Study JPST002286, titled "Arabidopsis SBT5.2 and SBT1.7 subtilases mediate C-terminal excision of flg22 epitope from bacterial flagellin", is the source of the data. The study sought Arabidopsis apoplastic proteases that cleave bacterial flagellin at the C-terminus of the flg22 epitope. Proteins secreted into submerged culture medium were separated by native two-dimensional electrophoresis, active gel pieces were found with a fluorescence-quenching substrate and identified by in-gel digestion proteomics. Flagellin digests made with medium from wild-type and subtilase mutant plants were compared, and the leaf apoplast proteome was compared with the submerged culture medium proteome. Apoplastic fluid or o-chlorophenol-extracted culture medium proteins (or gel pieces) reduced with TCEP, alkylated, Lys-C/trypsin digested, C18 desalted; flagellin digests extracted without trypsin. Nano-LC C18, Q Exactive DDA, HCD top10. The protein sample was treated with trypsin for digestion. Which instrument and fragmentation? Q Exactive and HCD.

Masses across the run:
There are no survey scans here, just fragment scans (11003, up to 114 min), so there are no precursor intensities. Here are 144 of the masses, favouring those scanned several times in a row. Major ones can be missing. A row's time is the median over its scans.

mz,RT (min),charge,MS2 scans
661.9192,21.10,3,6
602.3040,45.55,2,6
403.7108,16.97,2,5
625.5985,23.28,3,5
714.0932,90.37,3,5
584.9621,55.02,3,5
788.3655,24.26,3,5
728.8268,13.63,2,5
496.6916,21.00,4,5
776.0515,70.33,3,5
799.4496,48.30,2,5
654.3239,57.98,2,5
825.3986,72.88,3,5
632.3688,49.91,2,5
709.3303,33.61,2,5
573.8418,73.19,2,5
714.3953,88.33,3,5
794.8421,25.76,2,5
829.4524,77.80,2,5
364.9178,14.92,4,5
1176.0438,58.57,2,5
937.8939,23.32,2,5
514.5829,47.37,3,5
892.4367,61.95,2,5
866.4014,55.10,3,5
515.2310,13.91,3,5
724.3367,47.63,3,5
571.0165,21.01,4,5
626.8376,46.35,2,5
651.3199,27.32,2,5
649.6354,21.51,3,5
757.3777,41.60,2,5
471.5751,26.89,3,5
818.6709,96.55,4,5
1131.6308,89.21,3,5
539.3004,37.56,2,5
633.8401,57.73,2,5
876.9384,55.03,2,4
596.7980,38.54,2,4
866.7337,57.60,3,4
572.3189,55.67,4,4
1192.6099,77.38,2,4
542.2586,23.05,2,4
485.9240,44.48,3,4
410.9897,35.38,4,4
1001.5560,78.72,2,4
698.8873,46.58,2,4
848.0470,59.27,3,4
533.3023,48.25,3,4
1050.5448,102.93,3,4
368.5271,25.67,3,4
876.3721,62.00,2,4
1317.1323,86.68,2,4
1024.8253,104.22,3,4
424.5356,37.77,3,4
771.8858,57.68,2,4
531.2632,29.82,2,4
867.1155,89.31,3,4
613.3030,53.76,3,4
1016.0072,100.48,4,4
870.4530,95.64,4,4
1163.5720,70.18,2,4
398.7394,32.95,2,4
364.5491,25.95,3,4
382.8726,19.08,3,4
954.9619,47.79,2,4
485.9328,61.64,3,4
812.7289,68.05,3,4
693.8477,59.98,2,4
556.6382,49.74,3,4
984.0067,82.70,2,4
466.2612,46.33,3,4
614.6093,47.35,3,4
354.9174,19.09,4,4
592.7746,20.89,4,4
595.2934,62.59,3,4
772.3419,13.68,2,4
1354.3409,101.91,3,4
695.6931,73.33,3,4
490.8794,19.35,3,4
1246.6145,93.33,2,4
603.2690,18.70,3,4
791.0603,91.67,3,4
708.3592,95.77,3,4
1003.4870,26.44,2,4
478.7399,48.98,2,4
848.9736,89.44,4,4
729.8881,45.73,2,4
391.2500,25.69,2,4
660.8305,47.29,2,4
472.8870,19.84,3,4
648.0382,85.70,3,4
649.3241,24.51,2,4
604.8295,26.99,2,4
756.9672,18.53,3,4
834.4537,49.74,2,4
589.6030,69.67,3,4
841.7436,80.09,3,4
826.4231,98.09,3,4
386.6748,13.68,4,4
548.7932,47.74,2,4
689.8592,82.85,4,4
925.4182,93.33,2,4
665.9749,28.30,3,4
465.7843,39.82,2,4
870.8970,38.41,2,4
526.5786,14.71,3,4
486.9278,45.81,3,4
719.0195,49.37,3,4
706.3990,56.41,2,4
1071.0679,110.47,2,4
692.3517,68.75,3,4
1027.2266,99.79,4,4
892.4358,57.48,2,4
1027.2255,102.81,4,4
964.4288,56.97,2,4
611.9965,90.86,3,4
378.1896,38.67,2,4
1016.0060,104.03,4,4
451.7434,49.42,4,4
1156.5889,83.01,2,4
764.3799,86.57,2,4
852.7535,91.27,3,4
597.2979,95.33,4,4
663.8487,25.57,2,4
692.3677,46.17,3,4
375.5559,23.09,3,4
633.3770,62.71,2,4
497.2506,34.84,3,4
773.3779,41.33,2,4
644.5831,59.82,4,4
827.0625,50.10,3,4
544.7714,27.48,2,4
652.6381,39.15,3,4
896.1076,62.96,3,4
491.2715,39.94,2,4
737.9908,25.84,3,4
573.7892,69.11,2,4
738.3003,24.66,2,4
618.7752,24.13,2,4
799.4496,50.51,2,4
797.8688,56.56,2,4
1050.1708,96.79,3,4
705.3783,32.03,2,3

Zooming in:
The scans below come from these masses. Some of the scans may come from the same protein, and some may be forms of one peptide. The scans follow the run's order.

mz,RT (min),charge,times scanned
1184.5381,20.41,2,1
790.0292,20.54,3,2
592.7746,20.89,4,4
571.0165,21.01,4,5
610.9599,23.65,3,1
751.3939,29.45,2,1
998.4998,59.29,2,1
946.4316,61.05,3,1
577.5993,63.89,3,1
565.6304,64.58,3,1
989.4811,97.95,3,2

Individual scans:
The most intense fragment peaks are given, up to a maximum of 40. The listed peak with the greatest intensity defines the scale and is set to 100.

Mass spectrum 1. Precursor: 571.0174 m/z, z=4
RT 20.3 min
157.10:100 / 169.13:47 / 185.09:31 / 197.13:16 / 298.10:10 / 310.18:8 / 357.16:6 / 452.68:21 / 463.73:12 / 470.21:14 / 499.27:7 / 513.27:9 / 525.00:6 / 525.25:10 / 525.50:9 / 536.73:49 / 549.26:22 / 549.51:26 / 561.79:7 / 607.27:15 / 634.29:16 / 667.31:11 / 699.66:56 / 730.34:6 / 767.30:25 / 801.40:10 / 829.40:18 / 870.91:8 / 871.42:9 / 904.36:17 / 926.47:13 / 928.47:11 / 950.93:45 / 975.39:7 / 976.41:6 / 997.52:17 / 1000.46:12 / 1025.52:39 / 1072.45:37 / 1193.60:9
ID: SPPVC[Carbamidomethyl]AGRVEGVPAHC[Carbamidomethyl]HC[Carbamidomethyl]YK, 0.99
Source protein: Defensin-like protein 206 (At3g59930, Q94JR6, Arabidopsis thaliana) (or a close relative)
Assignments: 310.18 [y2 +YK], 470.21 [y3 +C[Carbamidomethyl]], 607.27 [y4 +H], 767.30 [y5 +C[Carbamidomethyl]], 904.36 [y6 +H], 452.68 [y6++], 1072.45 [y8 +PA], 536.73 [y8++], 870.91 [y15++], 950.93 [y16++ +C[Carbamidomethyl]], 634.29 [y16+++], 1000.46 [y17++ +V], 667.31 [y17+++], 699.66 [y18+++ +P], 525.00 [y18++++], 549.26 [y19++++ +P], 185.09 [b2 +SP], 157.10 [a2], 169.13 [internal PV-CO], 197.13 [internal PV], 298.10 [internal HC[Carbamidomethyl]], 357.16 [internal PVC[Carbamidomethyl]], 525.25 [internal PPVC[Carbamidomethyl]A], 549.51 [y19++++ 13C], 871.42 [y15++ 13C]

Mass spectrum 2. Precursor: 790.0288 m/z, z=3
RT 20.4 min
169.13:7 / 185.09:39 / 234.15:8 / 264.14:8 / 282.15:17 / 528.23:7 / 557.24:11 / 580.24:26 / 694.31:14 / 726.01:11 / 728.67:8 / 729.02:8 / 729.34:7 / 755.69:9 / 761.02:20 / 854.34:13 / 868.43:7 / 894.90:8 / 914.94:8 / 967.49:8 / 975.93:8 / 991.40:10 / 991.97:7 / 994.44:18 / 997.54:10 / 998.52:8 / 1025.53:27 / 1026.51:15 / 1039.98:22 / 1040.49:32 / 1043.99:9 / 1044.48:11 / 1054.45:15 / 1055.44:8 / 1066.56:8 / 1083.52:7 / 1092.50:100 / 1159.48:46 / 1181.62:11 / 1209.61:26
Against scan 1, the neutral mass is about 87.02 Da heavier. The peaks in common include scan 1's b2. Shifted by that mass, divided by the ion's charge: that scan's y3 to 557.24 (y4 here), y5 to 854.34 (y6 here), y8 to 1159.48 (y9 here), y8++ to 580.24 (y9++ here), y16++ to 994.44 (y17++ here).
ID: SPPVC[Carbamidomethyl]AGRVEGVPAHC[Carbamidomethyl]HC[Carbamidomethyl]YKS, 0.90
Source protein: Defensin-like protein 206 (At3g59930, Q94JR6, Arabidopsis thaliana) (or a close relative)
Assignments: 234.15 [y2 +KS], 557.24 [y4 +C[Carbamidomethyl]Y], 854.34 [y6 +C[Carbamidomethyl]H], 1159.48 [y9 +PAH], 580.24 [y9++], 994.44 [y17++], 1092.50 [y19++ +PV], 728.67 [y19+++], 761.02 [y20+++ +P], 185.09 [b2 +SP], 282.15 [b3 +P], 1209.61 [b12], 264.14 [b3-H2O]

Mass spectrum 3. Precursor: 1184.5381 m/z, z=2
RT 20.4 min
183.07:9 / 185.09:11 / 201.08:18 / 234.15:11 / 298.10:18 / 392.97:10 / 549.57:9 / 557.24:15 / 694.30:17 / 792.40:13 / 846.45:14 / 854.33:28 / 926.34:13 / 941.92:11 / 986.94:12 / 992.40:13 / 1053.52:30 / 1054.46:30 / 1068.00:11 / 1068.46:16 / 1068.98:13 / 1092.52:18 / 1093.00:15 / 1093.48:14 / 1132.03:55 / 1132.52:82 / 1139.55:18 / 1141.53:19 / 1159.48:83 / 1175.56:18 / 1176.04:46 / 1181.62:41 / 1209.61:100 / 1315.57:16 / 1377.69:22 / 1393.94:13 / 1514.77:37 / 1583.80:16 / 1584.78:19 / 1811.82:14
Same neutral mass as scan 2, in a different charge state and at about the same time. The peaks in common include that scan's b2, b12, y2, y4, y6, y9 and y19++.
ID: SPPVC[Carbamidomethyl]AGRVEGVPAHC[Carbamidomethyl]HC[Carbamidomethyl]YKS, 0.90
Source protein: Defensin-like protein 206 (At3g59930, Q94JR6, Arabidopsis thaliana) (or a close relative)
Assignments: 234.15 [y2 +KS], 557.24 [y4 +C[Carbamidomethyl]Y], 694.30 [y5 +H], 854.33 [y6 +C[Carbamidomethyl]], 1159.48 [y9 +PAH], 1315.57 [y11 +GV], 1092.52 [y19++], 185.09 [b2 +SP], 1053.52 [b10], 1209.61 [b12 +GV], 1377.69 [b14 +PA], 1514.77 [b15 +H], 1811.82 [b17 +C[Carbamidomethyl]H], 1132.03 [b20++ +C[Carbamidomethyl]YK], 1132.52 [y20-NH3++], 1181.62 [a12], 1175.56 [precursor-H2O++], 1176.04 [precursor-NH3++], 298.10 [internal HC[Carbamidomethyl]]

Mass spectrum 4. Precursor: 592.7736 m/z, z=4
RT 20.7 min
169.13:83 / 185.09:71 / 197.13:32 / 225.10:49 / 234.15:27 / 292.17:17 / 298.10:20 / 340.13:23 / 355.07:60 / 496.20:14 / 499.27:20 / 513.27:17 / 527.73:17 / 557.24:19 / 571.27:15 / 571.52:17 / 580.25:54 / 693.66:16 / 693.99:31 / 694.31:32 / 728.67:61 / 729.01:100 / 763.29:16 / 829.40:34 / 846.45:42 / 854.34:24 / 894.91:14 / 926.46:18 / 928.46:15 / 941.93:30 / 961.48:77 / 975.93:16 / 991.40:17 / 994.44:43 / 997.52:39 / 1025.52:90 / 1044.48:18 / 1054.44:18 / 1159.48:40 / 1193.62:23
Same neutral mass as scan 2, at another charge and at about the same time. Recurring here: scan 2's b2, y2, y4, y6, y9, y9++, y17++ and y19+++.
ID: SPPVC[Carbamidomethyl]AGRVEGVPAHC[Carbamidomethyl]HC[Carbamidomethyl]YKS, 0.90
Source protein: Defensin-like protein 206 (At3g59930, Q94JR6, Arabidopsis thaliana) (or a close relative)
Assignments: 234.15 [y2 +KS], 557.24 [y4 +C[Carbamidomethyl]Y], 694.31 [y5 +H], 854.34 [y6 +C[Carbamidomethyl]], 991.40 [y7 +H], 496.20 [y7++], 1159.48 [y9 +PA], 580.25 [y9++], 994.44 [y17++], 728.67 [y19+++ +PV], 185.09 [b2 +SP], 829.40 [b16-NH3++], 763.29 [internal PAHC[Carbamidomethyl]HC[Carbamidomethyl]], 729.01 [y19+++ 13C]

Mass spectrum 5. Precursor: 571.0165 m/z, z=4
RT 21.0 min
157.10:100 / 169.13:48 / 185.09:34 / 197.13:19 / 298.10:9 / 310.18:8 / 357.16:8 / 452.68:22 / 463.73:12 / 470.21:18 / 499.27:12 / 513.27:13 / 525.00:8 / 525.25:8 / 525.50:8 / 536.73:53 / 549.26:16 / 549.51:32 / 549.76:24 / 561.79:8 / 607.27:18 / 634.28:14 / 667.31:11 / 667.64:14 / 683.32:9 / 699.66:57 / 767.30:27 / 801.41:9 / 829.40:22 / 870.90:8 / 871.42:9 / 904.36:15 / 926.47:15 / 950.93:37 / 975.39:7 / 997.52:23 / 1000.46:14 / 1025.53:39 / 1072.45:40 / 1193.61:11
The same precursor as scan 1. Recurring here: scan 1's y15++, y16++, y16+++, y17++, y17+++, y18+++, y18++++ and y19++++.
ID: SPPVC[Carbamidomethyl]AGRVEGVPAHC[Carbamidomethyl]HC[Carbamidomethyl]YK, 0.99
Source protein: Defensin-like protein 206 (At3g59930, Q94JR6, Arabidopsis thaliana) (or a close relative)
Assignments: 310.18 [y2 +YK], 470.21 [y3 +C[Carbamidomethyl]], 607.27 [y4 +H], 767.30 [y5 +C[Carbamidomethyl]], 904.36 [y6 +H], 452.68 [y6++], 975.39 [y7 +A], 1072.45 [y8 +P], 536.73 [y8++], 870.90 [y15++], 950.93 [y16++ +C[Carbamidomethyl]], 634.28 [y16+++], 1000.46 [y17++ +V], 667.31 [y17+++], 699.66 [y18+++ +P], 525.00 [y18++++], 549.26 [y19++++ +P], 185.09 [b2 +SP], 157.10 [a2], 169.13 [internal PV-CO], 197.13 [internal PV], 298.10 [internal HC[Carbamidomethyl]], 357.16 [internal PVC[Carbamidomethyl]], 525.25 [y18++++ 13C], 525.50 [y18++++ 13C2], 549.51 [y19++++ 13C], 549.76 [y19++++ 13C2], 667.64 [y17+++ 13C]

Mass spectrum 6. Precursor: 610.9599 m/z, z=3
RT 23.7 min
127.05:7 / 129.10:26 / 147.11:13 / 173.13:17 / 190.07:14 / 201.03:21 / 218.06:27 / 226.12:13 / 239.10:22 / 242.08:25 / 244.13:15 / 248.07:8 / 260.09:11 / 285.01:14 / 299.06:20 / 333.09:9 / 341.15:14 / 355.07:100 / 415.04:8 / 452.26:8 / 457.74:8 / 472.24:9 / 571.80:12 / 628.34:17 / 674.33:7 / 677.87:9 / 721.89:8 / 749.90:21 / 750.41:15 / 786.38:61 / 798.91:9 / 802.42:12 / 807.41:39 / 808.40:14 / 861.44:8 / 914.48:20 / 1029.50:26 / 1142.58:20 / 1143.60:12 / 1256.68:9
ID: GC[Carbamidomethyl]DGSVLLDKPNNQGEK, 0.99
Source protein: Peroxidase 27 (PER27, Q43735, Arabidopsis thaliana)
Assignments: 147.11 [y1 +K], 786.38 [y7], 914.48 [y8 +K], 457.74 [y8++], 1029.50 [y9 +D], 1142.58 [y10 +L], 571.80 [y10++], 628.34 [y11++ +L], 677.87 [y12++ +V], 749.90 [y14++ +GS], 807.41 [y15++ +D], 218.06 [b2 +GC[Carbamidomethyl]], 333.09 [b3 +D], 129.10 [y1-H2O], 798.91 [y15-NH3++], 190.07 [a2], 242.08 [internal DGS-H2O], 244.13 [internal DK], 260.09 [internal DGS]

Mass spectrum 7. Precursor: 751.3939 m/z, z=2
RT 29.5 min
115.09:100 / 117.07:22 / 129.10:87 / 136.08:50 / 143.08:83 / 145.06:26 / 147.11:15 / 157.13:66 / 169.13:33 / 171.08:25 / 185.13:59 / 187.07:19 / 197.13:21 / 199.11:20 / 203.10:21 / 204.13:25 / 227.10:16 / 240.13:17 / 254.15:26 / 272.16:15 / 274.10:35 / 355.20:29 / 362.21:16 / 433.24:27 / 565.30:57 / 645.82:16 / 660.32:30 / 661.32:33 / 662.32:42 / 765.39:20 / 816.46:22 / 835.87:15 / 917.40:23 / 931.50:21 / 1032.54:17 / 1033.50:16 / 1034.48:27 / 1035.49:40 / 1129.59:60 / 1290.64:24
ID: ALSTPTDGNLVASQK, 0.99
Source protein: Flagellar hook-associated protein FlgL (flgL, Q884Z1, Pseudomonas syringae)
Assignments: 147.11 [y1 +K], 362.21 [y3 +SQ], 433.24 [y4 +A], 816.46 [y8], 931.50 [y9 +D], 1032.54 [y10 +T], 1129.59 [y11 +P], 565.30 [y11++], 185.13 [b2 +AL], 272.16 [b3 +S], 129.10 [y1-H2O], 254.15 [b3-H2O], 355.20 [b4-H2O], 157.13 [a2], 274.10 [internal TDG]

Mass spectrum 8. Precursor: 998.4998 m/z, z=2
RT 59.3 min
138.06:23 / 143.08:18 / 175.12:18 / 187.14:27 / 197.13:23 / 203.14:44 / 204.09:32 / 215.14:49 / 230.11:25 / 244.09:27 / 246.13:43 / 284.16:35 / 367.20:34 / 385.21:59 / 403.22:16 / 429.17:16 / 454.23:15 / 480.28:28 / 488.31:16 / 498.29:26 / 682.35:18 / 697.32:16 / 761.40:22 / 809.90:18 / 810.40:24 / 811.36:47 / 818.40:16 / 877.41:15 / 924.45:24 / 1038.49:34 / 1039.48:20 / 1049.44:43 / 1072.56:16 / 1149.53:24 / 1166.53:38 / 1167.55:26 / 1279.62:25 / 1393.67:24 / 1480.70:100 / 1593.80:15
ID: unassigned

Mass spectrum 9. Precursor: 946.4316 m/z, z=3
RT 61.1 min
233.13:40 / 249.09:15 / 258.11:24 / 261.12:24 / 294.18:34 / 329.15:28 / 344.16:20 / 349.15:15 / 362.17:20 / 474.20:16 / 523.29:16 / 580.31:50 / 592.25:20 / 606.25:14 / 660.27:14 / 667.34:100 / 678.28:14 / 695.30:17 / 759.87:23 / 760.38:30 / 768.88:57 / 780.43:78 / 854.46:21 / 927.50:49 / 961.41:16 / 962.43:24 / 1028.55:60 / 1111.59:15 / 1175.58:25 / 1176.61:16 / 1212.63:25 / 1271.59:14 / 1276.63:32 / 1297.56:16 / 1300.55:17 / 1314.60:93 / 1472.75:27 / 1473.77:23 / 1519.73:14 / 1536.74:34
ID: STSAYNAGYQAGEPYTM[Oxidation]TFLSGTQFK with an M+1 precursor, 0.90
Source protein: Flagellar hook-associated protein FlgL (flgL, Q884Z1, Pseudomonas syringae)
Assignments: 294.18 [y2 +FK], 523.29 [y4 +TQ], 580.31 [y5 +G], 667.34 [y6 +S], 780.43 [y7 +L], 927.50 [y8 +F], 1028.55 [y9 +T], 1175.58 [y10 +M[Oxidation]], 1276.63 [y11 +T], 1536.74 [y13 +PY], 768.88 [y13++], 695.30 [b7], 1300.55 [b13], 1111.59 [y10-CH4SO], 1212.63 [y11-CH4SO], 1472.75 [y13-CH4SO], 1519.73 [y13-NH3], 759.87 [y13-H2O++], 258.11 [b3-H2O], 329.15 [b4-H2O], 606.25 [b6-H2O], 678.28 [b7-NH3], 233.13 [internal PY-CO], 249.09 [internal TM[Oxidation]], 261.12 [internal PY], 344.16 [internal PYT-H2O], 349.15 [internal AYN], 362.17 [internal PYT]

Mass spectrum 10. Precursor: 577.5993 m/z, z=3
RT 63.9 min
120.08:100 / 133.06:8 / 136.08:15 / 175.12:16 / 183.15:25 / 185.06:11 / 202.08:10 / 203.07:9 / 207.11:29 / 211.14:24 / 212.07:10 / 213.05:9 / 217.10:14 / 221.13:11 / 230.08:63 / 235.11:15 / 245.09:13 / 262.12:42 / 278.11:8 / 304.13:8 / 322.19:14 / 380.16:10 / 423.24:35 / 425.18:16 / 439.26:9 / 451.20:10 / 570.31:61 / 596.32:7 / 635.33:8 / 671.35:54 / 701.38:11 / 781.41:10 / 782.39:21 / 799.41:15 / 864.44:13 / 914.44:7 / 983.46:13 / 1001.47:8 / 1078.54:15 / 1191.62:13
ID: FNYASFSDQTFTFR, 0.99
Source protein: Flagellar hook-associated protein FlgL (flgL, Q884Z1, Pseudomonas syringae)
Assignments: 175.12 [y1 +R], 322.19 [y2 +F], 423.24 [y3 +T], 570.31 [y4 +F], 671.35 [y5 +T], 799.41 [y6 +Q], 914.44 [y7 +D], 1001.47 [y8 +S], 262.12 [b2 +FN], 425.18 [b3 +Y], 781.41 [y6-H2O], 782.39 [y6-NH3], 983.46 [y8-H2O], 245.09 [b2-NH3], 185.06 [internal SD-H2O], 203.07 [internal SD], 207.11 [internal YA-CO], 235.11 [internal YA], 278.11 [internal NY], 120.08 [imm. F], 136.08 [imm. Y]

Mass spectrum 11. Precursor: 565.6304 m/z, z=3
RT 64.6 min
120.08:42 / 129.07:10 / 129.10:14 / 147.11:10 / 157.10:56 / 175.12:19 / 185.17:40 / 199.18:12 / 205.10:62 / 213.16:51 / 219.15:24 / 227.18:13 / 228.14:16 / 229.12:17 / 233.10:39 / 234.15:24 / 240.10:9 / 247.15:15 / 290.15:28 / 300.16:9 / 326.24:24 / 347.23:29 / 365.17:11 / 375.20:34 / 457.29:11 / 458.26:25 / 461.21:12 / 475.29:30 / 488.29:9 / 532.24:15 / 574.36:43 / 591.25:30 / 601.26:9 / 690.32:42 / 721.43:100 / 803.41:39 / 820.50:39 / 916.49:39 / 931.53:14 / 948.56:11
ID: TMLDASQQVFVQLSK, 0.99
Source protein: Flagellar hook-associated protein FlgL (flgL, Q884Z1, Pseudomonas syringae)
Assignments: 147.11 [y1 +K], 234.15 [y2 +S], 347.23 [y3 +L], 475.29 [y4 +Q], 574.36 [y5 +V], 721.43 [y6 +F], 820.50 [y7 +V], 948.56 [y8 +Q], 233.10 [b2 +TM], 461.21 [b4 +LD], 532.24 [b5 +A], 129.10 [y1-H2O], 458.26 [y4-NH3], 931.53 [y8-NH3], 601.26 [b6-H2O], 205.10 [a2], 219.15 [internal VF-CO], 228.14 [internal QV], 229.12 [internal LD], 247.15 [internal VF], 300.16 [internal LDA], 375.20 [internal QVF], 488.29 [internal FVQL], 120.08 [imm. F]
Further peaks fit a co-eluting peptide: VLLLVWDDR, 2+, precursor 564.83. Ions: 175.12 [y1], 213.16 [b2], 290.15 [y2], 326.24 [b3], 591.25 [y4], 690.32 [y5], 803.41 [y6], 916.49 [y7]

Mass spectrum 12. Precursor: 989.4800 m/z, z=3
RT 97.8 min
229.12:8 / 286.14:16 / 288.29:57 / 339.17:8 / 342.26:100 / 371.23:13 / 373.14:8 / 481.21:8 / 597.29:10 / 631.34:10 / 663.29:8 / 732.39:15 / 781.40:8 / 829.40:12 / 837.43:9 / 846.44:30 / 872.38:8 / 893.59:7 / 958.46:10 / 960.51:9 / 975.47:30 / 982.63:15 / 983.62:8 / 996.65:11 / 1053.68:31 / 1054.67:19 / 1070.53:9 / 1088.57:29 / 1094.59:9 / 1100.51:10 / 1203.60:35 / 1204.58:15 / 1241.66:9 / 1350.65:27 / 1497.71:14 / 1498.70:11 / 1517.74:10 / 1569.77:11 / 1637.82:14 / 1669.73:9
ID: GVELSELDEQVAQAFFDLENTNQELK, 0.90
Source protein: Small ribosomal subunit protein eS7z (RPS7A, Q9C514, Arabidopsis thaliana)
Assignments: 631.34 [y5], 732.39 [y6 +T], 846.44 [y7 +N], 975.47 [y8 +E], 1088.57 [y9 +L], 1203.60 [y10 +D], 1350.65 [y11 +F], 1497.71 [y12 +F], 286.14 [b3 +GVE], 1100.51 [b10], 371.23 [y3-H2O], 829.40 [y7-NH3], 958.46 [y8-NH3], 1070.53 [y9-H2O], 597.29 [b6-H2O], 373.14 [internal DEQ], 481.21 [internal AFFD]

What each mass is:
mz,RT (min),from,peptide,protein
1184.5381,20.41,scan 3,SPPVC[Carbamidomethyl]AGRVEGVPAHC[Carbamidomethyl]HC[Carbamidomethyl]YKS,At3g59930 (or a close relative)
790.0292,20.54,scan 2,SPPVC[Carbamidomethyl]AGRVEGVPAHC[Carbamidomethyl]HC[Carbamidomethyl]YKS,At3g59930 (or a close relative)
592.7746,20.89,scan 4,SPPVC[Carbamidomethyl]AGRVEGVPAHC[Carbamidomethyl]HC[Carbamidomethyl]YKS,At3g59930 (or a close relative)
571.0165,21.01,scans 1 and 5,SPPVC[Carbamidomethyl]AGRVEGVPAHC[Carbamidomethyl]HC[Carbamidomethyl]YK,At3g59930 (or a close relative)
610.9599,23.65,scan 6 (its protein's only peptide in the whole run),GC[Carbamidomethyl]DGSVLLDKPNNQGEK,PER27 (rests on one peptide)
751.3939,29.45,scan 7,ALSTPTDGNLVASQK,flgL
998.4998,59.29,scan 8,unknown,-
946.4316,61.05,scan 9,STSAYNAGYQAGEPYTM[Oxidation]TFLSGTQFK with an M+1 precursor,flgL
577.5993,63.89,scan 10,FNYASFSDQTFTFR,flgL
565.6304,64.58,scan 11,TMLDASQQVFVQLSK,flgL
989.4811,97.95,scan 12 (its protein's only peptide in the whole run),GVELSELDEQVAQAFFDLENTNQELK,RPS7A (rests on one peptide)

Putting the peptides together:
- Scans 1, 2, 3, 4 and 5: 2 peptides of Defensin-like protein 206 (At3g59930, Q94JR6, Arabidopsis thaliana). These scans cover residues 60-80 of its 80 residues. Each could also come from a close relative.
- Scans 7, 9, 10 and 11: 4 peptides of Flagellar hook-associated protein FlgL (flgL, Q884Z1, Pseudomonas syringae). These scans cover residues 215-240, 259-272, 424-438 and 509-523 of its 530 residues.